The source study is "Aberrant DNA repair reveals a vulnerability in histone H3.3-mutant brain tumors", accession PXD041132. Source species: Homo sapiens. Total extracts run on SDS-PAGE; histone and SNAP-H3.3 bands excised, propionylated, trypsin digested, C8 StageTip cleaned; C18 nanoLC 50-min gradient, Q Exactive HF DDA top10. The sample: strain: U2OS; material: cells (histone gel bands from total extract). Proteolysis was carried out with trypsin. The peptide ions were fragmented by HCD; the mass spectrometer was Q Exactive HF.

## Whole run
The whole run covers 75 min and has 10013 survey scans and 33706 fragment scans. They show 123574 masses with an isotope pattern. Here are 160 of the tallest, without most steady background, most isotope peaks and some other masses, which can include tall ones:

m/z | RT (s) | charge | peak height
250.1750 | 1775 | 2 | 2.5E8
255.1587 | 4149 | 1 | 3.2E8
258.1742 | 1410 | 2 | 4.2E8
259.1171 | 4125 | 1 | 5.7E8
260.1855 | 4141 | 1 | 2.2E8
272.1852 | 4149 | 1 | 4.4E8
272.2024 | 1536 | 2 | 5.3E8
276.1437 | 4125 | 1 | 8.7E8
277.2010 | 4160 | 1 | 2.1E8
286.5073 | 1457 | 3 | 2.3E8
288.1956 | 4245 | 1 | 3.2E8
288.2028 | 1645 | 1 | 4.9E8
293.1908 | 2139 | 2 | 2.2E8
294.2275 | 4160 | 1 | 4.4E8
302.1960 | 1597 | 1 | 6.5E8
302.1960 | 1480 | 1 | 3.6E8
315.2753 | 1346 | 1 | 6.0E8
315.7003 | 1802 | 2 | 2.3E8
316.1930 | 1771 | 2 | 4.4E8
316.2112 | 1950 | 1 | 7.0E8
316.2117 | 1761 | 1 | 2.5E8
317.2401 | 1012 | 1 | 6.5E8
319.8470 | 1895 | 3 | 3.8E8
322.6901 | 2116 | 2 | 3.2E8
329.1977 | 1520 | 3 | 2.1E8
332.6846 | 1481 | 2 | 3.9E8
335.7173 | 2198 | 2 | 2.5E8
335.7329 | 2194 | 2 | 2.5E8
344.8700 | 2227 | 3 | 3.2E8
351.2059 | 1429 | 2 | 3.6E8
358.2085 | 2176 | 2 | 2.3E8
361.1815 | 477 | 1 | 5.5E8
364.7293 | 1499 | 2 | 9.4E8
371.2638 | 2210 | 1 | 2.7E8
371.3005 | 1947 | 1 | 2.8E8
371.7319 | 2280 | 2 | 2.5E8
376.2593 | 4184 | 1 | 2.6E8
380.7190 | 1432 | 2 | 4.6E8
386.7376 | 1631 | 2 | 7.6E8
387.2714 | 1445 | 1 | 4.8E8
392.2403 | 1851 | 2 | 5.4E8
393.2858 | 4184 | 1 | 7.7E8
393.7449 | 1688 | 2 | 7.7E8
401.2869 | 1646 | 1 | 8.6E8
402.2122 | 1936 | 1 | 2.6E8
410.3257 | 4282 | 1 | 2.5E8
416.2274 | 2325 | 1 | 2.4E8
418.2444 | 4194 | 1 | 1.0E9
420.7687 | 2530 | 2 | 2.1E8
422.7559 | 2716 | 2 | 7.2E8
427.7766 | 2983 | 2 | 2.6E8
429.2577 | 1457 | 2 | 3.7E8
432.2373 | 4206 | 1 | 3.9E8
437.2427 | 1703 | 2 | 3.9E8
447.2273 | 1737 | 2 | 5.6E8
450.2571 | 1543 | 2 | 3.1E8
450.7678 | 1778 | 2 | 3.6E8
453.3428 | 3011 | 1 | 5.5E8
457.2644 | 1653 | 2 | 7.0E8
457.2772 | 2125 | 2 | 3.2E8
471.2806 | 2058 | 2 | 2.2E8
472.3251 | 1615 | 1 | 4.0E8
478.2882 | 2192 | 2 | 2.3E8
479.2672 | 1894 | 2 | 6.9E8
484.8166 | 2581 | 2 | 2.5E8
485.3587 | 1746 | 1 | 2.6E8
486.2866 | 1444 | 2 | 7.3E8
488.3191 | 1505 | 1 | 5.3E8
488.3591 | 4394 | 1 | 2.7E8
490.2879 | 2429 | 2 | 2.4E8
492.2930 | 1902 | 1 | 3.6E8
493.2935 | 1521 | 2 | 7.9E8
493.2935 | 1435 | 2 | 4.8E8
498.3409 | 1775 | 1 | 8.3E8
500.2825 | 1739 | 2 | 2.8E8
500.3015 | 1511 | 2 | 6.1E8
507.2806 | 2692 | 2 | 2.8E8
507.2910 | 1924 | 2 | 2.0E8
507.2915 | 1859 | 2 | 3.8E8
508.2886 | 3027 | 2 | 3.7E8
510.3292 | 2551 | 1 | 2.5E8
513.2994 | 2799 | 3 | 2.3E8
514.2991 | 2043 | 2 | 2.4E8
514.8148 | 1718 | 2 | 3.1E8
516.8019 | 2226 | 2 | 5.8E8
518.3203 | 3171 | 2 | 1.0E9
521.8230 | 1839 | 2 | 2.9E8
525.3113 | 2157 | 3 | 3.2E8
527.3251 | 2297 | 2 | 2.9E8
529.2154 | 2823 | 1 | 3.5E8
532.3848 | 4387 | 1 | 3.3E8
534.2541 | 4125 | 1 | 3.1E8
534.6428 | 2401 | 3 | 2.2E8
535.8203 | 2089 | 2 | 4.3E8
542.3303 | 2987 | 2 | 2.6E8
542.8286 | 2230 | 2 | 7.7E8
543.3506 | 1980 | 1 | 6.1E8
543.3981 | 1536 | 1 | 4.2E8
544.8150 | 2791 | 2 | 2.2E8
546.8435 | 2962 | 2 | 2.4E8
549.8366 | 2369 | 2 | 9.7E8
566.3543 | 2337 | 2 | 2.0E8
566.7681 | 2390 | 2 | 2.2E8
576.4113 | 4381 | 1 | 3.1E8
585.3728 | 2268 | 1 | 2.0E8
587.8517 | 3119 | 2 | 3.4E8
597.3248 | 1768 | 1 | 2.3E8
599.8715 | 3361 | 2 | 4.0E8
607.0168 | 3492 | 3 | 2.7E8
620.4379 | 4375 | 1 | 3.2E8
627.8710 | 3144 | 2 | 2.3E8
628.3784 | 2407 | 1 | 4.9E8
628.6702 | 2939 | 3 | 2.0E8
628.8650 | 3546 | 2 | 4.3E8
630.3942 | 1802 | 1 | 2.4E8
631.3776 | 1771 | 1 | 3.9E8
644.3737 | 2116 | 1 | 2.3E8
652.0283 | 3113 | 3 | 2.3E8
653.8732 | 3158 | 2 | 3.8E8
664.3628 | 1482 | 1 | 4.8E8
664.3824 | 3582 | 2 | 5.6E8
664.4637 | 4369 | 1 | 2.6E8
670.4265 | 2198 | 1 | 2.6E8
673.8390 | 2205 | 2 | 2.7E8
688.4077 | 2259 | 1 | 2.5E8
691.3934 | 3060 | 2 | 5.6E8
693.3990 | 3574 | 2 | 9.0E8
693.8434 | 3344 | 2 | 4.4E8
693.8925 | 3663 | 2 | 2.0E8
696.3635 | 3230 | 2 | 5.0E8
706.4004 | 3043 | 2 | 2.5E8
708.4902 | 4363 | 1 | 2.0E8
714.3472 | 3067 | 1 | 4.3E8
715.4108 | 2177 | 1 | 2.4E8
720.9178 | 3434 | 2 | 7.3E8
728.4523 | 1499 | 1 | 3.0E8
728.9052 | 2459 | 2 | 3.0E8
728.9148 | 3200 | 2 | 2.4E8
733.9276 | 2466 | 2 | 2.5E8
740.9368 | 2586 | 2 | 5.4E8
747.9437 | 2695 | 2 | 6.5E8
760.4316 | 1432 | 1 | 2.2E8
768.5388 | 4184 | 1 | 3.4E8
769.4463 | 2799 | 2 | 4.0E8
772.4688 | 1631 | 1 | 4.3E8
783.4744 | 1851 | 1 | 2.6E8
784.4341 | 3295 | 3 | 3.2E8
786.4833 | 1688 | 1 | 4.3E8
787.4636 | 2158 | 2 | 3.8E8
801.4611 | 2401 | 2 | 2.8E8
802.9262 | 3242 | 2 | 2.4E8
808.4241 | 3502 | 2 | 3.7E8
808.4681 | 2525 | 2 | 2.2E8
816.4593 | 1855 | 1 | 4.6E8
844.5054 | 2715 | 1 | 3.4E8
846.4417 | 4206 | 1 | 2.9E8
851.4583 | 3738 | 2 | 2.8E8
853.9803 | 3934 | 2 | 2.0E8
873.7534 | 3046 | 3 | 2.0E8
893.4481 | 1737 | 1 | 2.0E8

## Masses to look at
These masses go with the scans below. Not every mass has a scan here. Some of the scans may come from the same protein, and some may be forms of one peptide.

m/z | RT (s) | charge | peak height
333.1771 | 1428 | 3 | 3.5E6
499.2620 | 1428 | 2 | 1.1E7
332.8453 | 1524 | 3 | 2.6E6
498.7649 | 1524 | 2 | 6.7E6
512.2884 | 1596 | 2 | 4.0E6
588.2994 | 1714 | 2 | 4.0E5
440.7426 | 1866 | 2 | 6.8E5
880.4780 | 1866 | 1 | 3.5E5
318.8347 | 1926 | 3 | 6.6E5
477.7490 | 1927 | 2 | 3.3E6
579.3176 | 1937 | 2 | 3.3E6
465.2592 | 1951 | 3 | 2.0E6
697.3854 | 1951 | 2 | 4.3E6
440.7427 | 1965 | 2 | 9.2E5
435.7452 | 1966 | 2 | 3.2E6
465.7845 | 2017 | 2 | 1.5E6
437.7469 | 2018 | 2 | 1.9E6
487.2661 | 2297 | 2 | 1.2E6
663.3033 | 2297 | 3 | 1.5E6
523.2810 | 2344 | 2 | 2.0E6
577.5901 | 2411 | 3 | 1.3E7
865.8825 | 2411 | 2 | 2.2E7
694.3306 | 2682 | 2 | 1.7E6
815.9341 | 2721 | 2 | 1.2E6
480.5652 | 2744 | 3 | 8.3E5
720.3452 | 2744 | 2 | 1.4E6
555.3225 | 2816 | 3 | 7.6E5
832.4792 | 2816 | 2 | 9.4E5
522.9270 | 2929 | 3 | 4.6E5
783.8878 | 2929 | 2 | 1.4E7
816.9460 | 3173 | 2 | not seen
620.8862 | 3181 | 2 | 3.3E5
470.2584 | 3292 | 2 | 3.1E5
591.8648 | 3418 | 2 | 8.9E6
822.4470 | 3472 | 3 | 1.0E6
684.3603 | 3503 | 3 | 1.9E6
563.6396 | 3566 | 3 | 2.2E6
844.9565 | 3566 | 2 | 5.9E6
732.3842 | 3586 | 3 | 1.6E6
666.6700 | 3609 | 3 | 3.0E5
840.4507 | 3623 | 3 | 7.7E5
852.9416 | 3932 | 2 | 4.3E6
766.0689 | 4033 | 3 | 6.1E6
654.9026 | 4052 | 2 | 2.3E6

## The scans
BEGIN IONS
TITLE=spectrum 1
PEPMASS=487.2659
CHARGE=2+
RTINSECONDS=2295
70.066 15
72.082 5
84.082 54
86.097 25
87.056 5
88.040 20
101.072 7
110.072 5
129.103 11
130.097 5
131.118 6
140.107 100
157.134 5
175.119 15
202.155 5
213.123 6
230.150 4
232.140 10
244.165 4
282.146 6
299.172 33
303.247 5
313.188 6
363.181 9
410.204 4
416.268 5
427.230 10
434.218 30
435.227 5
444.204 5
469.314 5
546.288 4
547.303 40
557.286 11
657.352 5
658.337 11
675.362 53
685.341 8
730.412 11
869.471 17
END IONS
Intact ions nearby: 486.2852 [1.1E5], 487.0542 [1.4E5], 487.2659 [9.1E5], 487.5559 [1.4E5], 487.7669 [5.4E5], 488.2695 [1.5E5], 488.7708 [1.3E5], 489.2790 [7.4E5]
Marked peaks:
mz,ion
175.119,y(1) +R
232.140,y(2) +G
363.181,y(3) +M
434.218,y(4) +A
547.303,y(5) +I
675.362,y(6) +Q
299.172,b(2) +NK(prop)
427.230,b(3) +Q
658.337,y(6)-NH3
282.146,b(2)-NH3
410.204,b(3)-NH3
87.056,a(1)
313.188,internal K(prop)Q
86.097,Imm-L/I
101.072,Imm-Q
Best candidate: NK(prop)QIAMGR
Reliability: 0.90

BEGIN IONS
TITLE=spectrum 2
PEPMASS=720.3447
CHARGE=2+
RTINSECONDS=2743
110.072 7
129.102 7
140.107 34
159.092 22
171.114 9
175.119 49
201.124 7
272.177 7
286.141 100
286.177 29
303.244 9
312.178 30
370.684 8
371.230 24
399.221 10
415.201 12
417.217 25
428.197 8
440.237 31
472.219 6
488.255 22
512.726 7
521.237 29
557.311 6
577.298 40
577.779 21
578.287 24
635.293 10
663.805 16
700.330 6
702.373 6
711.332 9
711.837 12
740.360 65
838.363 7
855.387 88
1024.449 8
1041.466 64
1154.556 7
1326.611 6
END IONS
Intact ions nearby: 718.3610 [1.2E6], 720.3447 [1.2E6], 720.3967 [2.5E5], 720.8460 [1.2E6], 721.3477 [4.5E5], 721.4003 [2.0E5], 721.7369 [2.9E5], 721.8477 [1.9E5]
Marked peaks:
mz,ion
175.119,y(1) +R
312.178,y(2) +H
440.237,y(3) +Q
577.298,y(4) +H
740.360,y(5) +Y
370.684,y(5) 2+
855.387,y(6) +D
428.197,y(6) 2+
1041.466,y(7) +W
521.237,y(7) 2+
1154.556,y(8) +L
577.779,y(8) 2+
635.293,y(9) 2+ +D
1326.611,y(10) +G
663.805,y(10) 2+
171.114,b(2) +LG
286.141,b(3) +D
399.221,b(4) +L
700.330,b(6) +WD
838.363,y(6)-NH3
1024.449,y(7)-NH3
512.726,y(7)-NH3 2+
371.230,a(4)
711.837,parent-NH3 2+
415.201,internal DLW
472.219,internal GDLW
110.072,Imm-H
159.092,Imm-W
Best candidate: LGDLWDYHQHR
Reliability: 0.99

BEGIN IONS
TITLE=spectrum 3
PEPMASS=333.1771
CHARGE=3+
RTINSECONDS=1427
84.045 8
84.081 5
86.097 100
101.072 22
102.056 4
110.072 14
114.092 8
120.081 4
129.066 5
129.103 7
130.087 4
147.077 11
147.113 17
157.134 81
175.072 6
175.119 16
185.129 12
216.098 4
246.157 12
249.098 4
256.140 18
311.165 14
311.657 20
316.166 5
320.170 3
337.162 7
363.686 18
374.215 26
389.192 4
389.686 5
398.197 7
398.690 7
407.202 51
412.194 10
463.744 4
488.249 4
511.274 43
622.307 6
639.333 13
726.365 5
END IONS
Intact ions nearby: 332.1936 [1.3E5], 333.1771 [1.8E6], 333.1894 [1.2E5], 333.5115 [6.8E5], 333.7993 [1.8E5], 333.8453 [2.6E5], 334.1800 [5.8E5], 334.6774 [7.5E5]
Marked peaks:
mz,ion
175.119,y(1) +R
246.157,y(2) +A
374.215,y(3) +Q
511.274,y(4) +H
256.140,y(4) 2+
639.333,y(5) +Q
320.170,y(5) 2+
726.365,y(6) +S
363.686,y(6) 2+
407.202,y(7) 2+ +S
463.744,y(8) 2+ +L
185.129,b(2) +AL
622.307,y(5)-NH3
311.657,y(5)-NH3 2+
398.197,y(7)-H2O 2+
398.690,y(7)-NH3 2+
157.134,a(2)
147.077,internal SS-CO
175.072,internal SS
216.098,internal SQ
337.162,internal HQA
84.045,Imm-Q-NH3
86.097,Imm-L/I
101.072,Imm-Q
110.072,Imm-H
Best candidate: ALSSQHQAR
Reliability: 0.99

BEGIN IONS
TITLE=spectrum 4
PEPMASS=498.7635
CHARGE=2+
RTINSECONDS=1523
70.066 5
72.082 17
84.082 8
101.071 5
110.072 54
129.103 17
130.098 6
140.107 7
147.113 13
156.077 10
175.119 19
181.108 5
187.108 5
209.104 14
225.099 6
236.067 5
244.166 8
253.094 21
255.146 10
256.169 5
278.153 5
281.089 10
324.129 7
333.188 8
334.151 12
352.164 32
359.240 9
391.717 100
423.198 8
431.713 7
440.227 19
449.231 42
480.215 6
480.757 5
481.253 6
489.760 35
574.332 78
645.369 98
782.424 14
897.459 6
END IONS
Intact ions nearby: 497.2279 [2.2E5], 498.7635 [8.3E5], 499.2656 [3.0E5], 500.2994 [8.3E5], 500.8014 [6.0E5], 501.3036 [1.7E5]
Marked peaks:
mz,ion
175.119,y(1) +R
333.188,y(3) +SA
574.332,y(5) +GK(prop)
645.369,y(6) +A
782.424,y(7) +H
391.717,y(7) 2+
897.459,y(8) +D
449.231,y(8) 2+
352.164,b(3) +VDH
423.198,b(4) +A
480.215,b(5) +G
440.227,y(8)-H2O 2+
334.151,b(3)-H2O
187.108,a(2)
489.760,parent-H2O 2+
181.108,internal HA-CO
209.104,internal HA
225.099,internal DH-CO
253.094,internal DH
324.129,internal DHA
72.082,Imm-V
110.072,Imm-H
Best candidate: VDHAGK(prop)SAR
Reliability: 0.90

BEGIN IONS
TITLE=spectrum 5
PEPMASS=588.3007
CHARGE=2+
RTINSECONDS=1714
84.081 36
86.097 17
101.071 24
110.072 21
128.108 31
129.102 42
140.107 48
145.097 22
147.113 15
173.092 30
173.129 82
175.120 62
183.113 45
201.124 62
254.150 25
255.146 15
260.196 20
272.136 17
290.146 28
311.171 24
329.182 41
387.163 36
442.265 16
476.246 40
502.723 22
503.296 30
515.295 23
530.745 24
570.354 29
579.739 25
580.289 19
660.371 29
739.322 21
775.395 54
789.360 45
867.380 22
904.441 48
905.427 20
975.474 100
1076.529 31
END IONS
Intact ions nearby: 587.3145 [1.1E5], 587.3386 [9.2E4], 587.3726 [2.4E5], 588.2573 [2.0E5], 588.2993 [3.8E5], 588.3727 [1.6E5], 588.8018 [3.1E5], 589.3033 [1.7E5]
Marked peaks:
mz,ion
147.113,y(1) +K
476.246,y(5)
660.371,y(6) +K(prop)
775.395,y(7) +D
904.441,y(8) +E
975.474,y(9) +A
1076.529,y(10) +T
201.124,b(2) +VT
129.102,y(1)-H2O
183.113,b(2)-H2O
254.150,b(3)-H2O
173.129,a(2)
84.081,Imm-K-NH3
Best candidate: VTAEDK(prop)GTGNK
Reliability: 0.90

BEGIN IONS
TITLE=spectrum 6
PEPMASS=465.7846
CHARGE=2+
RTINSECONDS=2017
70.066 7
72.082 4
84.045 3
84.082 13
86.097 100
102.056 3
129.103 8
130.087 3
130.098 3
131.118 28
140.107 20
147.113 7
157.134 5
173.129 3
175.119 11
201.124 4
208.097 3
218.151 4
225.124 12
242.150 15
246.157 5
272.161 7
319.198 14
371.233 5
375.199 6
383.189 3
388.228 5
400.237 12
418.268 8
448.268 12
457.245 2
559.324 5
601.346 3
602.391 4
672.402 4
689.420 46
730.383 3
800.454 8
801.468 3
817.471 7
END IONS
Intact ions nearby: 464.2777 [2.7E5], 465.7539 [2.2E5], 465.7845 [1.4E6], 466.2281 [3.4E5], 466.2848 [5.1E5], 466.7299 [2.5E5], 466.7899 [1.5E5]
Marked peaks:
mz,ion
147.113,y(1) +K
218.151,y(2) +A
319.198,y(3) +T
418.268,y(4) +V
602.391,y(5) +K(prop)
689.420,y(6) +S
817.471,y(7) +Q
242.150,b(2) +LQ
129.103,y(1)-H2O
130.087,y(1)-NH3
201.124,y(2)-NH3
672.402,y(6)-NH3
800.454,y(7)-NH3
400.237,y(7)-H2O 2+
225.124,b(2)-NH3
272.161,internal SK(prop)
72.082,Imm-V
84.045,Imm-Q-NH3
84.082,Imm-K-NH3
86.097,Imm-L/I
Best candidate: LQSK(prop)VTAK
Reliability: 0.90

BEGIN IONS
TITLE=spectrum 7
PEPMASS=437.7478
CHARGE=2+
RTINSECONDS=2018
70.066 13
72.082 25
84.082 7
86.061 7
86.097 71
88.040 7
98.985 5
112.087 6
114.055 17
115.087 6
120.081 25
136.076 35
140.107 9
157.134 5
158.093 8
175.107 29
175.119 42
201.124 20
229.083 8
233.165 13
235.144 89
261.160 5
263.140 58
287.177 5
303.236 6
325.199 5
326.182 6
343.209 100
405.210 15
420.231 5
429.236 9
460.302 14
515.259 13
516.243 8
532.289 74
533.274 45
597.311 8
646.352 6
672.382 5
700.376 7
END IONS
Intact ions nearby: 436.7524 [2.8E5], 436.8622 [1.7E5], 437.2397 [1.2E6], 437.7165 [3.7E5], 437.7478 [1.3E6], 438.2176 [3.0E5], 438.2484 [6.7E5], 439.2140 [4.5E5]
Marked peaks:
mz,ion
175.119,y(1) +R
343.209,y(3) +PA
261.160,b(2) +FL
532.289,b(4) +RD
700.376,b(6) +PA
158.093,y(1)-NH3
325.199,y(3)-H2O
326.182,y(3)-NH3
597.311,y(5)-NH3
515.259,b(4)-NH3
233.165,a(2)
672.382,a(6)
429.236,parent-NH3 2+
70.066,Imm-P
86.097,Imm-L/I
88.040,Imm-D
112.087,Imm-R-NH3
120.081,Imm-F
Best candidate: FLRDPAR
Reliability: 0.75

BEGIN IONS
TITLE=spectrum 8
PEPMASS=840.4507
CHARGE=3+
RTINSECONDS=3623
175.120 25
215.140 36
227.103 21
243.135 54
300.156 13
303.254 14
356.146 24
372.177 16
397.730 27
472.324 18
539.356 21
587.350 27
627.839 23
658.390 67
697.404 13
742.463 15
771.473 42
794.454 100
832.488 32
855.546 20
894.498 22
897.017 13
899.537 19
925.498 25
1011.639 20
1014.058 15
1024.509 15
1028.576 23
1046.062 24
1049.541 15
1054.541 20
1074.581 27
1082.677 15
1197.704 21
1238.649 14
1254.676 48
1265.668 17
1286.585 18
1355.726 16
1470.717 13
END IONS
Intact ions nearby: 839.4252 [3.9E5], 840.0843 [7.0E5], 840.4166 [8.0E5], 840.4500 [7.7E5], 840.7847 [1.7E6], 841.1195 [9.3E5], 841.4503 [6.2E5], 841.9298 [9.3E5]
Marked peaks:
mz,ion
175.120,y(1) +R
472.324,y(3) +K(prop)L
587.350,y(4) +D
658.390,y(5) +A
771.473,y(6) +L
899.537,y(7) +Q
1028.576,y(8) +E
1254.676,y(10) +PE
627.839,y(10) 2+
1355.726,y(11) +T
897.017,y(15) 2+
1074.581,y(18) 2+ +PEE
243.135,b(2) +LE
372.177,b(3) +E
1265.668,b(11)
1024.509,b(18) 2+
215.140,a(2)
227.103,internal EP
300.156,internal DK(prop)
356.146,internal EEP
539.356,internal PKVLT
Best candidate: LEEPEEPKVLTPEEQLADK(prop)LR
Reliability: 0.90

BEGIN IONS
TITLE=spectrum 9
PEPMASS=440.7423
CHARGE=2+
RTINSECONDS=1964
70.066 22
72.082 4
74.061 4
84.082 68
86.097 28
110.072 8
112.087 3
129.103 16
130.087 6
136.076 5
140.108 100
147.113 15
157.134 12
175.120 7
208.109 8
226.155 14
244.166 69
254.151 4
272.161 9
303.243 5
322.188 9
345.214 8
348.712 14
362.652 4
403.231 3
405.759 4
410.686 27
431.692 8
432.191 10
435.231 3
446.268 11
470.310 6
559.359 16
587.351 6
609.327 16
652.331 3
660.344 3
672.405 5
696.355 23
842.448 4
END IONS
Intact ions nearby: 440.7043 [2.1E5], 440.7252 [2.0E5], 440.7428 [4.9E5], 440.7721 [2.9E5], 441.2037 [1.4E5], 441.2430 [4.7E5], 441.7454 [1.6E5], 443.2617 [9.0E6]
Marked peaks:
mz,ion
147.113,y(1) +K
244.166,y(2) +P
345.214,y(3) +T
446.268,y(4) +T
609.327,y(5) +Y
696.355,y(6) +S
272.161,b(2) +K(prop)S
435.231,b(3) +Y
129.103,y(1)-H2O
130.087,y(1)-NH3
226.155,y(2)-H2O
254.151,b(2)-H2O
157.134,a(1)
70.066,Imm-P
74.061,Imm-T
84.082,Imm-K-NH3
136.076,Imm-Y
Best candidate: K(prop)SYTTPK
Reliability: 0.85
Close rivals: (prop)-KSYTTPK [0.05]

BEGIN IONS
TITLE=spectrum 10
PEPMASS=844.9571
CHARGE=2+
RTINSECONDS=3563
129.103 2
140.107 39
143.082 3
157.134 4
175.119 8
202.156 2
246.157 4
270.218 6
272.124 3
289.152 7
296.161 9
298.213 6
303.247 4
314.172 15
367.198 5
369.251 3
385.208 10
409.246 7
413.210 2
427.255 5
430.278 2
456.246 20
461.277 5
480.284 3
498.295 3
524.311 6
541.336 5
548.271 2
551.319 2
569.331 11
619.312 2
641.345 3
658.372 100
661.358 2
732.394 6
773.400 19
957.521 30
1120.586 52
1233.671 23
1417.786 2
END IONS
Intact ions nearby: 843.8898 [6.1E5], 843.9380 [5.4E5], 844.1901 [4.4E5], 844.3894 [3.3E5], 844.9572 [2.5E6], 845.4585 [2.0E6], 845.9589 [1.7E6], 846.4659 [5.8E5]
Marked peaks:
mz,ion
175.119,y(1) +R
246.157,y(2) +A
430.278,y(3) +K(prop)
658.372,y(5) +PM
773.400,y(6) +D
957.521,y(8) +LA
1120.586,y(9) +Y
1233.671,y(10) +L
1417.786,y(11) +K(prop)
143.082,b(2) +AA
272.124,b(3) +E
456.246,b(4) +K(prop)
569.331,b(5) +L
732.394,b(6) +Y
641.345,y(5)-NH3
551.319,b(5)-H2O
541.336,a(5)
270.218,internal K(prop)L-CO
296.161,internal EK(prop)-H2O
298.213,internal K(prop)L
314.172,internal EK(prop)
367.198,internal AEK(prop)-H2O
385.208,internal AEK(prop)
409.246,internal EK(prop)L-H2O
427.255,internal EK(prop)L
461.277,internal K(prop)LY
498.295,internal AEK(prop)L
Best candidate: AAEK(prop)LYLADPMK(prop)AR
Reliability: 0.90

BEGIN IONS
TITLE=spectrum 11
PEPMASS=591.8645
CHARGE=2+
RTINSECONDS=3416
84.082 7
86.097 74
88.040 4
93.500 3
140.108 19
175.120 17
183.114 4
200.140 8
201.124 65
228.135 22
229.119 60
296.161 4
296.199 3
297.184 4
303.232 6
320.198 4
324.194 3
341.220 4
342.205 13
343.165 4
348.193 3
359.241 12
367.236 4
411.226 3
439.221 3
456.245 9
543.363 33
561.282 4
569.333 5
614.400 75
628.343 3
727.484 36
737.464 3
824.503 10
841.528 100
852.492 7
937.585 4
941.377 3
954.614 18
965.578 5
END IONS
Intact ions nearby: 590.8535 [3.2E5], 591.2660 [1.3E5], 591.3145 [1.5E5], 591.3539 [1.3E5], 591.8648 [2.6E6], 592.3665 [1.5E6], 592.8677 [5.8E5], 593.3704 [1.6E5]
Marked peaks:
mz,ion
175.120,y(1) +R
359.241,y(2) +K(prop)
543.363,y(3) +K(prop)
614.400,y(4) +A
727.484,y(5) +L
841.528,y(6) +N
954.614,y(7) +I
229.119,b(2) +DL
342.205,b(3) +I
456.245,b(4) +N
569.333,b(5) +L
937.585,y(7)-NH3
324.194,b(3)-H2O
439.221,b(4)-NH3
88.040,a(1)
201.124,a(2)
200.140,internal IN-CO
228.135,internal IN
341.220,internal LIN
86.097,Imm-L/I
Best candidate: DLINLAK(prop)K(prop)R
Reliability: 0.90

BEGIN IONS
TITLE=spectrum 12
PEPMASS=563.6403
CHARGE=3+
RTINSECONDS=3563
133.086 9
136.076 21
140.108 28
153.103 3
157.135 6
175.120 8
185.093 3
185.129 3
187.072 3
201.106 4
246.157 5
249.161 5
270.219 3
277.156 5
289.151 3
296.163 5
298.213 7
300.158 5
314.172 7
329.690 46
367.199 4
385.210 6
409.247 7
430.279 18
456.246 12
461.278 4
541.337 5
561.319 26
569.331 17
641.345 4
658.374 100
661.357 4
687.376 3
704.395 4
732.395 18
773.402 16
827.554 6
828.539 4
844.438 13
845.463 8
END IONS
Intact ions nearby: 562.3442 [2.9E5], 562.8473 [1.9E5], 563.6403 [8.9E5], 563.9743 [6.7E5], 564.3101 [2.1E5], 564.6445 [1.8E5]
Same neutral mass as scan 10, at another charge and at about the same time. Recurring here: that scan's b(4), b(5), b(6), y(1), y(2), y(3), y(5) and y(6).
Marked peaks:
mz,ion
175.120,y(1) +R
246.157,y(2) +A
430.279,y(3) +K(prop)
561.319,y(4) +M
658.374,y(5) +P
329.690,y(5) 2+
773.402,y(6) +D
844.438,y(7) +A
456.246,b(4)
569.331,b(5) +L
732.395,b(6) +Y
641.345,y(5)-NH3
541.337,a(5)
157.135,internal LA-CO
185.129,internal LA
187.072,internal AD
249.161,internal LY-CO
270.219,internal K(prop)L-CO
277.156,internal LY
296.163,internal EK(prop)-H2O
298.213,internal K(prop)L
300.158,internal LAD
314.172,internal EK(prop)
367.199,internal AEK(prop)-H2O
385.210,internal AEK(prop)
461.278,internal K(prop)LY
136.076,Imm-Y
Best candidate: AAEK(prop)LYLADPMK(prop)AR
Reliability: 0.90

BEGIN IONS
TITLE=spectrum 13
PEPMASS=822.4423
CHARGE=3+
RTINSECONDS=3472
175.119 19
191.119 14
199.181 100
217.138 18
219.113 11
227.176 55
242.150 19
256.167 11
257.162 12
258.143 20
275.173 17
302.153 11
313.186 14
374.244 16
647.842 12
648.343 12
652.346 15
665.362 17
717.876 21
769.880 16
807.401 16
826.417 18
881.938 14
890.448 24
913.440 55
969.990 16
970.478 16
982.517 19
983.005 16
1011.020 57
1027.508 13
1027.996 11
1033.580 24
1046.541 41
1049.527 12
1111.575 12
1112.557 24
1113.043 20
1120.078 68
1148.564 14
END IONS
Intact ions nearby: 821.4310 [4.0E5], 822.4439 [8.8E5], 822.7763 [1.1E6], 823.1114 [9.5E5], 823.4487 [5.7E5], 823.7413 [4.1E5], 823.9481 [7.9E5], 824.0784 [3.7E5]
Marked peaks:
mz,ion
275.173,y(2) +QK
665.362,y(5) +YNI
647.842,y(11) 2+
769.880,y(13) 2+ +ED
826.417,y(14) 2+ +L
890.448,y(15) 2+ +Q
1011.020,y(17) 2+ +GK(prop)
1046.541,y(18) 2+ +A
1120.078,y(19) 2+ +F
227.176,b(2) +LI
374.244,b(3) +F
982.517,b(17) 2+
257.162,y(2)-H2O
258.143,y(2)-NH3
648.343,y(5)-NH3
881.938,y(15)-NH3 2+
199.181,a(2)
191.119,internal FA-CO
219.113,internal FA
242.150,internal GK(prop)
313.186,internal K(prop)Q
Best candidate: LIFAGK(prop)QLEDGRTLSDYNIQK
Reliability: 0.90

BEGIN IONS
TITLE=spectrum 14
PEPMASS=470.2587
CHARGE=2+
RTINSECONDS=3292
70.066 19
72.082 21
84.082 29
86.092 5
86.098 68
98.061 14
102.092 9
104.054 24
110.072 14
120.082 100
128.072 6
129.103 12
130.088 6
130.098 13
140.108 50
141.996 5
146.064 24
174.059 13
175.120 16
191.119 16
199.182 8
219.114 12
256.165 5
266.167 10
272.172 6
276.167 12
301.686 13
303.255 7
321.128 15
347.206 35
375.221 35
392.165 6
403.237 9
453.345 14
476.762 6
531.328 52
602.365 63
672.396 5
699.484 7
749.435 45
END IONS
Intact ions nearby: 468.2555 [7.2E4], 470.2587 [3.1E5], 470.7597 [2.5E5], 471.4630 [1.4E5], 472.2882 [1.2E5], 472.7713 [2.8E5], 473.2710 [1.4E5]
Marked peaks: -
Best candidate: unassigned

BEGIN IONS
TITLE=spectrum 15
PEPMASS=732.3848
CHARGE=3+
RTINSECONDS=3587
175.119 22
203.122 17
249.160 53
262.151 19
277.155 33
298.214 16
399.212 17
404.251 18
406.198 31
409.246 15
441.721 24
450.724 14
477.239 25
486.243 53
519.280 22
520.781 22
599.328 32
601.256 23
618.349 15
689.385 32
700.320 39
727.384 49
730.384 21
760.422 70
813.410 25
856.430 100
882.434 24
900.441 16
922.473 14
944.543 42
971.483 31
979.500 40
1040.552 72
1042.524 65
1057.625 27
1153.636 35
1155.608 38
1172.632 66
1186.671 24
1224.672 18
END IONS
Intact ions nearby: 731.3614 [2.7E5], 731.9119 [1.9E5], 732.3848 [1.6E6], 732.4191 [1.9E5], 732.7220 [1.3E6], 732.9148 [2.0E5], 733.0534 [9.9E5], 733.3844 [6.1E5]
Marked peaks:
mz,ion
175.119,y(1) +R
262.151,y(2) +S
399.212,y(3) +H
486.243,y(4) +S
599.328,y(5) +L
727.384,y(6) +Q
856.430,y(7) +E
1040.552,y(8) +K(prop)
520.781,y(8) 2+
1153.636,y(9) +L
1224.672,y(10) +A
601.256,b(5)
700.320,b(6) +V
813.410,b(7) +L
900.441,b(8) +S
450.724,b(8) 2+
971.483,b(9) +A
1042.524,b(10) +A
1155.608,b(11) +L
882.434,b(8)-H2O
441.721,b(8)-H2O 2+
477.239,b(9)-H2O 2+
298.214,internal LK(prop)
Best candidate: DRDVDVLSAALK(prop)EQLSHSR
Reliability: 0.90

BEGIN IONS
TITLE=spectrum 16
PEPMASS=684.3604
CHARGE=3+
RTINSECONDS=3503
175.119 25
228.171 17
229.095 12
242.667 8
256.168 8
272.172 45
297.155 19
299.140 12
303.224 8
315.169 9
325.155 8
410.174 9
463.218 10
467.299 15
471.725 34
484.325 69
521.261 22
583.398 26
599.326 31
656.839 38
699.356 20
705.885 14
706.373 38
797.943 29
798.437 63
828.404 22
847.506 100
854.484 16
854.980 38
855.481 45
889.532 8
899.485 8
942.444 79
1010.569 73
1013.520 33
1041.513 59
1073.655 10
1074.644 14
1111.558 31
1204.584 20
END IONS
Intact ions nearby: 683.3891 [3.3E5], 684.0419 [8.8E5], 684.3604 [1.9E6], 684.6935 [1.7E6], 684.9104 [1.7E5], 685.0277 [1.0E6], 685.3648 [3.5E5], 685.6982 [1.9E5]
Marked peaks:
mz,ion
175.119,y(1) +R
484.325,y(4) +PLV
242.667,y(4) 2+
583.398,y(5) +V
847.506,y(7) +YT
1010.569,y(8) +Y
699.356,b(5)
828.404,b(6) +E
942.444,b(7) +N
471.725,b(7) 2+
1041.513,b(8) +V
521.261,b(8) 2+
1204.584,b(9) +Y
467.299,y(4)-NH3
1013.520,a(8)
Best candidate: K(prop)RGWDENVYYTVPLVR
Reliability: 0.85

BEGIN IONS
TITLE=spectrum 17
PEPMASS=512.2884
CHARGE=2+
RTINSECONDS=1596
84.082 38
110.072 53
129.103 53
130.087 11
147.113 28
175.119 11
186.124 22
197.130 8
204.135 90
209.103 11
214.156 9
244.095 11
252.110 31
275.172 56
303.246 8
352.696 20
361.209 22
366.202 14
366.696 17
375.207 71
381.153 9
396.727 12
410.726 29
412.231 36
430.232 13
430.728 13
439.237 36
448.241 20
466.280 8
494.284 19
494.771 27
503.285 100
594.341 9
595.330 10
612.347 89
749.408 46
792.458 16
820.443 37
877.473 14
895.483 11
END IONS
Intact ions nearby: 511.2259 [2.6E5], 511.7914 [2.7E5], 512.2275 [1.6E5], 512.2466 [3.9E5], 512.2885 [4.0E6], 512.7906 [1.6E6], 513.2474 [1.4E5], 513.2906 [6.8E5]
Marked peaks:
mz,ion
147.113,y(1) +K
204.135,y(2) +G
275.172,y(3) +A
412.231,y(4) +H
612.347,b(5)
749.408,b(6) +H
375.207,b(6) 2+
820.443,b(7) +A
410.726,b(7) 2+
877.473,b(8) +G
439.237,b(8) 2+
129.103,y(1)-H2O
130.087,y(1)-NH3
186.124,y(2)-H2O
594.341,b(5)-H2O
366.202,b(6)-H2O 2+
366.696,b(6)-NH3 2+
430.232,b(8)-H2O 2+
214.156,a(2)
503.285,parent-H2O 2+
209.103,internal HA
381.153,internal DHAG
84.082,Imm-K-NH3
110.072,Imm-H
Best candidate: QIRVDHAGK
Reliability: 0.99

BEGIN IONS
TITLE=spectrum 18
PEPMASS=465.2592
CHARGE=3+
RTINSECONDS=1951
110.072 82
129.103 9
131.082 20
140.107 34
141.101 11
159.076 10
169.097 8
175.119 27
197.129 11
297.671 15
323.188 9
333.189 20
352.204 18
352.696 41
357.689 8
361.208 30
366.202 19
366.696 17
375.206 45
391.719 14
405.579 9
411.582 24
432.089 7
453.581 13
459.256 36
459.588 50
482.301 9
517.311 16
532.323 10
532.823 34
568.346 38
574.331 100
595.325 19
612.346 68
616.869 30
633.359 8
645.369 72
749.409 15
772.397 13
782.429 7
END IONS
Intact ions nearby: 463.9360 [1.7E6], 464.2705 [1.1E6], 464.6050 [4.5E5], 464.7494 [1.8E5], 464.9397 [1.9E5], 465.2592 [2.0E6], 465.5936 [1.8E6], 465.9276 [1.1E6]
Relative to scan 4, the neutral mass is about 397.24 Da heavier. The peaks in common include that scan's y(1), y(3), y(5), y(6), y(7) and y(7) 2+. Moved by the same mass: scan 4's b(3) to 749.409 (b(6) here).
Marked peaks:
mz,ion
175.119,y(1) +R
333.189,y(3) +SA
517.311,y(4) +K(prop)
574.331,y(5) +G
645.369,y(6) +A
323.188,y(6) 2+
782.429,y(7) +H
391.719,y(7) 2+
633.359,y(11) 2+
612.346,b(5)
749.409,b(6) +H
375.206,b(6) 2+
595.325,b(5)-NH3
297.671,b(5)-H2O 2+
366.202,b(6)-H2O 2+
366.696,b(6)-NH3 2+
459.256,parent-H2O 3+
459.588,parent-NH3 3+
131.082,internal SA-CO
159.076,internal SA
110.072,Imm-H
Best candidate: QIRVDHAGK(prop)SAR
Reliability: 0.90

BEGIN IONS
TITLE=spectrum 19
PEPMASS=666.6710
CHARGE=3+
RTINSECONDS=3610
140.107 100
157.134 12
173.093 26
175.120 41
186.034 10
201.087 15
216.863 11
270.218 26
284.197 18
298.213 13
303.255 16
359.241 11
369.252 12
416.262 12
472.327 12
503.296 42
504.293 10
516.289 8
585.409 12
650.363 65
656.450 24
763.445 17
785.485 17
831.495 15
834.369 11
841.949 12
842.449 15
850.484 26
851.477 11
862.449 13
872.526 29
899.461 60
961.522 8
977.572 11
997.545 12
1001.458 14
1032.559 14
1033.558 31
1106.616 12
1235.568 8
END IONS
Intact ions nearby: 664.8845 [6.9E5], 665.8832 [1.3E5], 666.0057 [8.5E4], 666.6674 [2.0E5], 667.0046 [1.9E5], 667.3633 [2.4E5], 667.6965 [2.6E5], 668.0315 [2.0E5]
Marked peaks:
mz,ion
175.120,y(1) +R
416.262,y(4) +AAV
503.296,y(5) +S
650.363,y(6) +F
763.445,y(7) +L
850.484,y(8) +S
997.545,y(9) +F
841.949,y(14) 2+
899.461,y(15) 2+ +D
201.087,b(2) +AE
1001.458,b(8)
1235.568,b(10) +FS
173.093,a(2)
842.449,y(14) 2+ iso1
Best candidate: AEDSEREK(prop)FSLFSAAVR
Reliability: 0.90

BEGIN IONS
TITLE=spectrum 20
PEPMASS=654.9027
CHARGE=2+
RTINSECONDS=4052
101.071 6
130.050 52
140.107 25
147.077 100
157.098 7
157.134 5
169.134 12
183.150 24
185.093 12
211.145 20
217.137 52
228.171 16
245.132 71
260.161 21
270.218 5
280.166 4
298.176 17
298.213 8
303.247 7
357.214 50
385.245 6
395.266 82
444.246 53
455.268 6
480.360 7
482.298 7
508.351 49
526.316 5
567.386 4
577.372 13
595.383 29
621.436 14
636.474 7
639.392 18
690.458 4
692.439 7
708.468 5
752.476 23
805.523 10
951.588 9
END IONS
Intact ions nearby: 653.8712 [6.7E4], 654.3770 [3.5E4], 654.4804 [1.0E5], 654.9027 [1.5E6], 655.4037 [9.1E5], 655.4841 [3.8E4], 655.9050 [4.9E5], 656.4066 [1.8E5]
Marked peaks:
mz,ion
147.077,y(1) +Q
260.161,y(2) +L
357.214,y(3) +P
444.246,y(4) +S
951.588,y(8)
245.132,b(2) +IM
455.268,b(4) +IP
752.476,b(6) +LK(prop)
130.050,y(1)-NH3
217.137,a(2)
157.098,internal SP-CO
183.150,internal IP-CO
185.093,internal SP
211.145,internal IP
270.218,internal LK(prop)-CO
280.166,internal ISP-H2O
298.176,internal ISP
298.213,internal LK(prop)
385.245,internal K(prop)IS
395.266,internal PLK(prop)
482.298,internal K(prop)ISP
508.351,internal IPLK(prop)
595.383,internal PLK(prop)IS
692.439,internal PLK(prop)ISP
101.071,Imm-Q
Best candidate: IMIPLK(prop)ISPLQ
Reliability: 0.90

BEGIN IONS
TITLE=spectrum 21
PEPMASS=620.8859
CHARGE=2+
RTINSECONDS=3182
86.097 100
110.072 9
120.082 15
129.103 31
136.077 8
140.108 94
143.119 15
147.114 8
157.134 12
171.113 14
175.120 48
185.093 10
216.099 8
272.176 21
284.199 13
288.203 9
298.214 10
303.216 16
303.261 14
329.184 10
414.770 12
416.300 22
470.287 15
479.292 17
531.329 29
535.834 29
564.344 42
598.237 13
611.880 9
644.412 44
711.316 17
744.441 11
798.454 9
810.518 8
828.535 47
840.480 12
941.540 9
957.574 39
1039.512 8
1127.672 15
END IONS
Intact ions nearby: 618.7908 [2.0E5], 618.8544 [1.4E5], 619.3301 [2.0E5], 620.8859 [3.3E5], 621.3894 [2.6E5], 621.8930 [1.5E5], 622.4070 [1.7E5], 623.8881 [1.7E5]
Marked peaks:
mz,ion
175.120,y(1) +R
303.216,y(2) +K
416.300,y(3) +L
531.329,y(4) +D
644.412,y(5) +L
828.535,y(6) +K(prop)
414.770,y(6) 2+
957.574,y(7) +E
479.292,y(7) 2+
535.834,y(8) 2+ +L
1127.672,y(9) +G
564.344,y(9) 2+
171.113,b(2) +LG
284.199,b(3) +L
810.518,y(6)-H2O
470.287,y(7)-H2O 2+
143.119,a(2)
611.880,parent-H2O 2+
298.214,internal K(prop)L
86.097,Imm-L/I
Best candidate: LGLEK(prop)LDLKR
Reliability: 0.90

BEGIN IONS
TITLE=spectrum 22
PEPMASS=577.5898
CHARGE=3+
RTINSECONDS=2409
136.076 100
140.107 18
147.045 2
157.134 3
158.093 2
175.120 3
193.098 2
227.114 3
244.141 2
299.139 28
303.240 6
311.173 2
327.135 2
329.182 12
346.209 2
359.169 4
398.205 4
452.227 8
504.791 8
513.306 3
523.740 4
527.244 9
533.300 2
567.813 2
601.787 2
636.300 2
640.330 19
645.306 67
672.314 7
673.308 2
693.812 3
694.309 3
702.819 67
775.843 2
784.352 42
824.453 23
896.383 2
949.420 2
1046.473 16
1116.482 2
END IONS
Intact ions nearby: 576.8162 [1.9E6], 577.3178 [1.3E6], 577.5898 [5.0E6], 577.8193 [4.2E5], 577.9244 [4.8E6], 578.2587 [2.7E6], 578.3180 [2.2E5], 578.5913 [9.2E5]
Marked peaks:
mz,ion
175.120,y(1) +R
452.227,y(4) +GYG
672.314,y(6) +GY
949.420,y(9) +GGY
1046.473,y(10) +P
523.740,y(10) 2+
601.787,y(11) 2+ +R
645.306,y(12) 2+ +S
702.819,y(13) 2+ +D
784.352,y(14) 2+ +Y
327.135,b(2) +YY
1116.482,b(10)
158.093,y(1)-NH3
636.300,y(12)-H2O 2+
693.812,y(13)-H2O 2+
694.309,y(13)-NH3 2+
775.843,y(14)-NH3 2+
299.139,a(2)
244.141,internal SR
359.169,internal DSR
136.076,Imm-Y
Best candidate: YYDSRPGGYGYGYGR
Reliability: 0.99

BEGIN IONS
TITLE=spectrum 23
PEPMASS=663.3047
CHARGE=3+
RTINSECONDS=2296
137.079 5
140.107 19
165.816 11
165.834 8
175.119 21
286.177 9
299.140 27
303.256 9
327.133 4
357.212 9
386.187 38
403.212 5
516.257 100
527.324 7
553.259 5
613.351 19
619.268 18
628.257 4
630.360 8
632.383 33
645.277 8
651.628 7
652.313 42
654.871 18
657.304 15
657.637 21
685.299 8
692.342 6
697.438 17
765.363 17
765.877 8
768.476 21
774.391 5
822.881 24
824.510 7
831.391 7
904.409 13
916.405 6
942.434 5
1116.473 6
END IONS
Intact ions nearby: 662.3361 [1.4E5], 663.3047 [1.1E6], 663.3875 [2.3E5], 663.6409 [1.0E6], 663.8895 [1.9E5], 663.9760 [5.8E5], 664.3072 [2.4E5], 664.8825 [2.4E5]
Marked peaks:
mz,ion
175.119,y(1) +R
652.313,y(12) 2+
516.257,y(14) 3+ +SR
831.391,y(15) 2+ +D
327.133,b(2) +YY
685.299,b(5) +DSR
1116.473,b(10)
692.342,y(6)-NH3
765.363,y(14)-NH3 2+
822.881,y(15)-NH3 2+
904.409,y(16)-NH3 2+
299.140,a(2)
657.304,parent-H2O 3+
657.637,parent-NH3 3+
Best candidate: YYDSRPGGYGYGYGR(me)SR
Reliability: 0.35

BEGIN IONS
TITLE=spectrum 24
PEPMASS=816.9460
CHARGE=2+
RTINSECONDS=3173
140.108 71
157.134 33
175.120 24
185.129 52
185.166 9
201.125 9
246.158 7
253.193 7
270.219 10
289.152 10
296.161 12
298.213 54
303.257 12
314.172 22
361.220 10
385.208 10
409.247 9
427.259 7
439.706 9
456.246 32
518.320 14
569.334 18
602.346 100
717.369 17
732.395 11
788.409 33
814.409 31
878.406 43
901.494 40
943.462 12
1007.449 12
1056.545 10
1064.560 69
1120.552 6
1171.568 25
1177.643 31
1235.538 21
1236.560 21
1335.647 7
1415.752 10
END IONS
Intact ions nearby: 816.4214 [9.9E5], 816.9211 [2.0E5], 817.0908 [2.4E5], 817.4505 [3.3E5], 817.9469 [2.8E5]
Against scan 12, the neutral mass is about 56.02 Da lighter. The peaks in common include that scan's b(4), b(5), b(6), y(1) and y(2). Shifted by that mass: that scan's y(5) to 602.346, y(6) to 717.369, y(7) to 788.409.
Marked peaks:
mz,ion
175.120,y(1) +R
246.158,y(2) +A
602.346,y(5) +PMK
717.369,y(6) +D
788.409,y(7) +A
901.494,y(8) +L
1064.560,y(9) +Y
1177.643,y(10) +L
456.246,b(4)
569.334,b(5) +L
732.395,b(6) +Y
157.134,internal LA-CO
185.129,internal LA
270.219,internal K(prop)L-CO
296.161,internal EK(prop)-H2O
298.213,internal K(prop)L
314.172,internal EK(prop)
385.208,internal AEK(prop)
409.247,internal EK(prop)L-H2O
427.259,internal EK(prop)L
Best candidate: AAEK(prop)LYLADPMKAR
Reliability: 0.90

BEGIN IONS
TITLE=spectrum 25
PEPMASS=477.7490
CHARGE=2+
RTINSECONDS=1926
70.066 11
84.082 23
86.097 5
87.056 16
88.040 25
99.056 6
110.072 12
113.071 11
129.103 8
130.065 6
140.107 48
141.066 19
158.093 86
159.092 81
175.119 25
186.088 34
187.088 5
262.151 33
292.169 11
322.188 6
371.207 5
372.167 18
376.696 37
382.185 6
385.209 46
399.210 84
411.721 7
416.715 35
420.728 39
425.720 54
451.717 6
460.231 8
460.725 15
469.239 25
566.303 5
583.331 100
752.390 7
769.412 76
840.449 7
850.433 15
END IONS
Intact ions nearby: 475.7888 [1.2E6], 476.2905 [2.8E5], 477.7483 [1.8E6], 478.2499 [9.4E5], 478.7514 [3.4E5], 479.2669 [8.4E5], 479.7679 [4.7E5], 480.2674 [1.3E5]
Marked peaks:
mz,ion
175.119,y(1) +R
262.151,y(2) +S
399.210,y(3) +H
583.331,y(4) +K(prop)
292.169,y(4) 2+
769.412,y(5) +W
385.209,y(5) 2+
840.449,y(6) +A
420.728,y(6) 2+
186.088,b(2) +NA
372.167,b(3) +W
382.185,y(3)-NH3
566.303,y(4)-NH3
752.390,y(5)-NH3
376.696,y(5)-NH3 2+
411.721,y(6)-H2O 2+
87.056,a(1)
158.093,a(2)
469.239,parent-NH3 2+
322.188,internal K(prop)H
371.207,internal WK(prop)
110.072,Imm-H
159.092,Imm-W
Best candidate: NAWK(prop)HSR
Reliability: 0.90

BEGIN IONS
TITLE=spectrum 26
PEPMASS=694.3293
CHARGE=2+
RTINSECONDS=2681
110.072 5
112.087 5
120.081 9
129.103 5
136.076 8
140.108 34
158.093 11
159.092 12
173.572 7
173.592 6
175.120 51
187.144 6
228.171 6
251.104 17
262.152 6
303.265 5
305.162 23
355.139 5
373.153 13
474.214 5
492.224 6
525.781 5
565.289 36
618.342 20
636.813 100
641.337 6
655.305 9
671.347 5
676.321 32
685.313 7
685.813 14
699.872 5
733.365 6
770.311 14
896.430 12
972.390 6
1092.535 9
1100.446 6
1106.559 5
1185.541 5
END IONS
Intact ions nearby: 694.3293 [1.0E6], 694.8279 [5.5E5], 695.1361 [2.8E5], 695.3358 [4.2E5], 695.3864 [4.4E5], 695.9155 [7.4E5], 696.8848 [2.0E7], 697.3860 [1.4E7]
Marked peaks:
mz,ion
175.120,y(1) +R
618.342,y(5)
733.365,y(6) +D
896.430,y(7) +Y
636.813,y(10) 2+ +YGR
492.224,b(4)
770.311,b(6) +YD
972.390,b(8) +MA
1100.446,b(9) +Q
158.093,y(1)-NH3
1092.535,y(9)-NH3
474.214,b(4)-H2O
251.104,a(2)
685.313,parent-H2O 2+
685.813,parent-NH3 2+
112.087,Imm-R-NH3
136.076,Imm-Y
Best candidate: DYGRYDMAQLR
Reliability: 0.90

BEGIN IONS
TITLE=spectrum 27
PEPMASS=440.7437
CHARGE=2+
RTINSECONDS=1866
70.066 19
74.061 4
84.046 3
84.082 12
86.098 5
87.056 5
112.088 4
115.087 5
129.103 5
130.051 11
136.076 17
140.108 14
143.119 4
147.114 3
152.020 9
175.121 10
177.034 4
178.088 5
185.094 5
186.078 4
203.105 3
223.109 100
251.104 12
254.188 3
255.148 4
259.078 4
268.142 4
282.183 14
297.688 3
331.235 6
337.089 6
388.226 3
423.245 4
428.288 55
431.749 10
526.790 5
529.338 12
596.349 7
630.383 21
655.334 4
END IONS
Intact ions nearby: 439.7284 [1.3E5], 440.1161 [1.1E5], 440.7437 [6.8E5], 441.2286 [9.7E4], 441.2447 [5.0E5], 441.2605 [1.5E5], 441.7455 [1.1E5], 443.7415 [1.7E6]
Marked peaks:
mz,ion
147.114,y(1) +K
331.235,y(2) +K(prop)
428.288,y(3) +P
529.338,y(4) +T
630.383,y(5) +T
251.104,b(2) +SY
129.103,y(1)-H2O
388.226,y(6)-H2O 2+
223.109,a(2)
185.094,internal TT-H2O
203.105,internal TT
254.188,internal PK(prop)-CO
282.183,internal PK(prop)
70.066,Imm-P
74.061,Imm-T
84.082,Imm-K-NH3
136.076,Imm-Y
Best candidate: SYTTPK(prop)K
Reliability: 0.90

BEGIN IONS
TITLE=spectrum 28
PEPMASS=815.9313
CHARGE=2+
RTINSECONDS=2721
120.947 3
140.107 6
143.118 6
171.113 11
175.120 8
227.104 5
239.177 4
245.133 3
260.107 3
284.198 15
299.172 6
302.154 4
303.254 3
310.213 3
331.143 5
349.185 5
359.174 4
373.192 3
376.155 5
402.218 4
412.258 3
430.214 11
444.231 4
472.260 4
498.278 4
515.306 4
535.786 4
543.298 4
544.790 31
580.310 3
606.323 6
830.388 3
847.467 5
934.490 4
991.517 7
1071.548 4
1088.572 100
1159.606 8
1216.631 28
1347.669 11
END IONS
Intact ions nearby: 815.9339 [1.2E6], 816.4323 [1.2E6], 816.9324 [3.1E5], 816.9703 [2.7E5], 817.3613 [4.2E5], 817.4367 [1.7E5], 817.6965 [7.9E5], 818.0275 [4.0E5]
Marked peaks:
mz,ion
175.120,y(1) +R
349.185,y(3) +SS
606.323,y(6) +GTV
847.467,y(8) +GK(prop)
934.490,y(9) +S
991.517,y(10) +G
1088.572,y(11) +P
544.790,y(11) 2+
1159.606,y(12) +A
580.310,y(12) 2+
1216.631,y(13) +G
1347.669,y(14) +M
171.113,b(2) +AV
284.198,b(3) +I
472.260,b(5) +MG
543.298,b(6) +A
1071.548,y(11)-NH3
535.786,y(11)-H2O 2+
143.118,a(2)
515.306,a(6)
245.133,internal IM
260.107,internal MGA
299.172,internal GK(prop)G
302.154,internal IMG
373.192,internal IMGA
Best candidate: AVIMGAPGSGK(prop)GTVSSR
Reliability: 0.90

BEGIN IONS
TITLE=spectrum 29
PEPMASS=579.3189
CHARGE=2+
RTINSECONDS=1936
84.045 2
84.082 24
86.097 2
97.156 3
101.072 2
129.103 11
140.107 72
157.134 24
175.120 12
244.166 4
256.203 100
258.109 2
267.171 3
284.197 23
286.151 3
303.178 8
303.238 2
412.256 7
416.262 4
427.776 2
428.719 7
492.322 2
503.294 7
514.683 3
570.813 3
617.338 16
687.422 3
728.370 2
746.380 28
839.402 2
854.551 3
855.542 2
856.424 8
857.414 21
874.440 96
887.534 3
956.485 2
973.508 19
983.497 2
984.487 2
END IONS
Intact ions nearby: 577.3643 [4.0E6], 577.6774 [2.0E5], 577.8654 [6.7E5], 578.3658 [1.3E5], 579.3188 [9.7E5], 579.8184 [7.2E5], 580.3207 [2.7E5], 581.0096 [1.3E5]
Marked peaks:
mz,ion
175.120,y(1) +R
303.178,y(2) +Q
416.262,y(3) +I
503.294,y(4) +S
617.338,y(5) +N
746.380,y(6) +E
874.440,y(7) +Q
973.508,y(8) +V
284.197,b(2) +K(prop)V
412.256,b(3) +Q
286.151,y(2)-NH3
728.370,y(6)-H2O
856.424,y(7)-H2O
857.414,y(7)-NH3
428.719,y(7)-H2O 2+
956.485,y(8)-NH3
267.171,b(2)-NH3
157.134,a(1)
256.203,a(2)
258.109,internal QE
84.045,Imm-E-H2O
86.097,Imm-L/I
101.072,Imm-Q
Best candidate: K(prop)VQENSIQR
Reliability: 0.85

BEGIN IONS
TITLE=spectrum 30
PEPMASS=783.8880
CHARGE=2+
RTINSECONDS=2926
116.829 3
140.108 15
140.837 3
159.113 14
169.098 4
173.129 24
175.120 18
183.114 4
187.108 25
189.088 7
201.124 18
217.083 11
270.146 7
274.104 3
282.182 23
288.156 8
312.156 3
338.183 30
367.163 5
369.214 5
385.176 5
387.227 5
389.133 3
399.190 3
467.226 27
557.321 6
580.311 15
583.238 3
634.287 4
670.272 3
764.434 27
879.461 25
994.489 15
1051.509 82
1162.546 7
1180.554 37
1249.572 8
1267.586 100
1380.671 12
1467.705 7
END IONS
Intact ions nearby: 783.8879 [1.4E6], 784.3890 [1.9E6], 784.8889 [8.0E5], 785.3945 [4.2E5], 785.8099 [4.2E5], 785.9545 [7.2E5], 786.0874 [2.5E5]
Marked peaks:
mz,ion
175.120,y(1) +R
338.183,y(2) +Y
467.226,y(3) +E
580.311,y(4) +I
764.434,y(5) +K(prop)
879.461,y(6) +D
994.489,y(7) +D
1051.509,y(8) +G
1180.554,y(9) +E
1267.586,y(10) +S
1380.671,y(11) +I
1467.705,y(12) +S
187.108,b(2) +VS
387.227,b(4) +IS
1162.546,y(9)-H2O
1249.572,y(10)-H2O
169.098,b(2)-H2O
282.182,b(3)-H2O
369.214,b(4)-H2O
159.113,a(2)
173.129,internal SI-CO
183.114,internal SI-H2O
189.088,internal SE-CO
201.124,internal SI
217.083,internal SE
270.146,internal SIS-H2O
274.104,internal SEG
288.156,internal SIS
389.133,internal SEGD
Best candidate: VSISEGDDK(prop)IEYR
Reliability: 0.90

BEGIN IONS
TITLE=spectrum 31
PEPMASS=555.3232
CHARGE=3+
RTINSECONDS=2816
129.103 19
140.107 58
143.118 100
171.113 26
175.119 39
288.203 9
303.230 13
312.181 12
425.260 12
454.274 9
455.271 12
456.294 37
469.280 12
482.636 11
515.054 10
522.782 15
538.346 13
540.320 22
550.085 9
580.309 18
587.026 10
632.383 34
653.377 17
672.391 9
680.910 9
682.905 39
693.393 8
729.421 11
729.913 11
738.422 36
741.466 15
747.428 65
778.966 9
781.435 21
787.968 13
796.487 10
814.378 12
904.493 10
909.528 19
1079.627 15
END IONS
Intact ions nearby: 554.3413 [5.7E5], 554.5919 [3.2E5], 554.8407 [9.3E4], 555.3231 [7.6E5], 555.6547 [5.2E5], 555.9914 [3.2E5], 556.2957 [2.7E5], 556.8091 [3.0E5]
Marked peaks:
mz,ion
175.119,y(1) +R
312.181,y(2) +H
425.260,y(3) +I
538.346,y(4) +L
653.377,y(5) +D
781.435,y(6) +Q
909.528,y(7) +K
455.271,y(7) 2+
1079.627,y(9) +GI
540.320,y(9) 2+
632.383,y(10) 2+ +K(prop)
682.905,y(11) 2+ +T
747.428,y(12) 2+ +E
171.113,b(2) +GL
738.422,y(12)-H2O 2+
143.118,a(2)
Best candidate: GLETK(prop)GIKQDLIHR
Reliability: 0.90

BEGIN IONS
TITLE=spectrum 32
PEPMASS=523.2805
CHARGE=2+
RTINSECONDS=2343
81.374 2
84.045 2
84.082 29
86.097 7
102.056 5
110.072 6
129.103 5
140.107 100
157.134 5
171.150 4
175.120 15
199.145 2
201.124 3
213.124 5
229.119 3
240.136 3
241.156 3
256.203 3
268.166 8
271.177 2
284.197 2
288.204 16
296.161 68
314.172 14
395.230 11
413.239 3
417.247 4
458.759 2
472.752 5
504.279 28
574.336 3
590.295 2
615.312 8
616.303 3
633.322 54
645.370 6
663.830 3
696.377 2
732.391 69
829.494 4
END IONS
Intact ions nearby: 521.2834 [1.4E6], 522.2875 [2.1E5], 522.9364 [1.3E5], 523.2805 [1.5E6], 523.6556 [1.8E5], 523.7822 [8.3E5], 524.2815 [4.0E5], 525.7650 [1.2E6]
Marked peaks:
mz,ion
175.120,y(1) +R
288.204,y(2) +L
417.247,y(3) +E
504.279,y(4) +S
633.322,y(5) +E
732.391,y(6) +V
458.759,y(7) 2+ +K(prop)
314.172,b(2) +EK(prop)
413.239,b(3) +V
271.177,y(2)-NH3
615.312,y(5)-H2O
296.161,b(2)-H2O
395.230,b(3)-H2O
102.056,a(1)
201.124,internal VE-CO
229.119,internal VE
256.203,internal K(prop)V-CO
284.197,internal K(prop)V
84.045,Imm-E-H2O
86.097,Imm-L/I
Best candidate: EK(prop)VESELR
Reliability: 0.90

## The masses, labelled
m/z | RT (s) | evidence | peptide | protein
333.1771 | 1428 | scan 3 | ALSSQHQAR | HSPA5
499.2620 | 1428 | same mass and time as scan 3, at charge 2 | ALSSQHQAR | HSPA5
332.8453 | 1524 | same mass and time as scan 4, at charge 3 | VDHAGK(prop)SAR | RBM3
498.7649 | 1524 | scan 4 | VDHAGK(prop)SAR | RBM3
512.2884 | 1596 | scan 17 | QIRVDHAGK | RBM3
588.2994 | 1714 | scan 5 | VTAEDK(prop)GTGNK | HSPA5
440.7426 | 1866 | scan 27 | SYTTPK(prop)K | RPS27A
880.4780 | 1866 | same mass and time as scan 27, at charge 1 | SYTTPK(prop)K | RPS27A
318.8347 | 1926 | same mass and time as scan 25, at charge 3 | NAWK(prop)HSR | MRTO4
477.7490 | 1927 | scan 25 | NAWK(prop)HSR | MRTO4
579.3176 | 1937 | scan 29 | K(prop)VQENSIQR | METTL2A (or a close relative)
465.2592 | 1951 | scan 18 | QIRVDHAGK(prop)SAR | RBM3
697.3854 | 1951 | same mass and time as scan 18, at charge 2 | QIRVDHAGK(prop)SAR | RBM3
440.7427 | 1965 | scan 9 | K(prop)SYTTPK (site uncertain) | RPS27A
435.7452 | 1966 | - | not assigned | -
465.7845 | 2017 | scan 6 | LQSK(prop)VTAK | ASS1
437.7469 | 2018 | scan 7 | FLRDPAR (uncertain) | METTL2A, if the peptide is right
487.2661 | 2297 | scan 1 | NK(prop)QIAMGR | CYTH3
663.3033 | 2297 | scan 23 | YYDSRPGGYGYGYGR(me)SR (only a guess) | RBM3, if the peptide is right
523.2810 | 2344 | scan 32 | EK(prop)VESELR | YWHAQ
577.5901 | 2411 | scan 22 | YYDSRPGGYGYGYGR | RBM3
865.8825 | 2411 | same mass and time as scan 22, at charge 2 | YYDSRPGGYGYGYGR | RBM3
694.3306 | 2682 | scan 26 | DYGRYDMAQLR | METTL2A (or a close relative)
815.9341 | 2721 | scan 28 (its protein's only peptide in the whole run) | AVIMGAPGSGK(prop)GTVSSR | AK3 (rests on one peptide)
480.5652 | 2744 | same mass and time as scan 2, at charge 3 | LGDLWDYHQHR | IBA57
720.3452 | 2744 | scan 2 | LGDLWDYHQHR | IBA57
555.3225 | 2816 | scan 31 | GLETK(prop)GIKQDLIHR | SARNP
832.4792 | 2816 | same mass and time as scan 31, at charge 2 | GLETK(prop)GIKQDLIHR | SARNP
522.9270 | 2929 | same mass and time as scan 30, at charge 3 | VSISEGDDK(prop)IEYR | FBL
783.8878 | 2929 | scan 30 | VSISEGDDK(prop)IEYR | FBL
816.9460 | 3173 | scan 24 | AAEK(prop)LYLADPMKAR | SRP9
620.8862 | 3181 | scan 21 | LGLEK(prop)LDLKR | IKBKG
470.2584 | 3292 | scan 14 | not assigned | -
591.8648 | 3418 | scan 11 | DLINLAK(prop)K(prop)R | FBL
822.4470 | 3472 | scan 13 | LIFAGK(prop)QLEDGRTLSDYNIQK | RPS27A (or a close relative)
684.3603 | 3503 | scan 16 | K(prop)RGWDENVYYTVPLVR | NIPSNAP1
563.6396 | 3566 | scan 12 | AAEK(prop)LYLADPMK(prop)AR | SRP9
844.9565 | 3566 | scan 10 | AAEK(prop)LYLADPMK(prop)AR | SRP9
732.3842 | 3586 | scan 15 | DRDVDVLSAALK(prop)EQLSHSR | CCDC51
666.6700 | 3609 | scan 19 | AEDSEREK(prop)FSLFSAAVR | CCDC51
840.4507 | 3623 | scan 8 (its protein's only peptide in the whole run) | LEEPEEPKVLTPEEQLADK(prop)LR | EIF3J (rests on one peptide)
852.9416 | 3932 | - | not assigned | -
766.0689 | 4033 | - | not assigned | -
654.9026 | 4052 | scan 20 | IMIPLK(prop)ISPLQ | NIPSNAP1

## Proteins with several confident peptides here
- Scans 3 and 5: 2 peptides of Endoplasmic reticulum chaperone BiP (HSPA5, P11021). These scans cover residues 298-306 and 511-521 of its 654 residues.
- Scans 4, 17, 18 and 22: 4 peptides of RNA-binding protein 3 (RBM3, P98179). These scans cover residues 76-87 and 117-131 of its 157 residues. Scan 23 may belong here too.
- Scans 9, 13 and 27: 3 peptides of Ubiquitin-ribosomal protein eS31 fusion protein (RPS27A, P62979). These scans cover residues 43-63 and 83-90 of its 156 residues. 1 of the peptides could also come from a close relative.
- Scans 11 and 30: 2 peptides of rRNA 2'-O-methyltransferase fibrillarin (FBL, P22087). These scans cover residues 123-135 and 199-207 of its 321 residues.
- Scans 15 and 19: 2 peptides of Mitochondrial potassium channel (CCDC51, Q96ER9). These scans cover residues 171-187 and 293-311 of its 411 residues.
- Scans 16 and 20: 2 peptides of Protein NipSnap homolog 1 (NIPSNAP1, Q9BPW8). These scans cover residues 253-268 and 274-284 of its 284 residues.
- Scans 26 and 29: 2 peptides of tRNA N(3)-cytidine methyltransferase METTL2A (METTL2A, Q96IZ6). These scans cover residues 53-61 and 292-302 of its 378 residues. Each could also come from a close relative. Scan 7 may belong here too.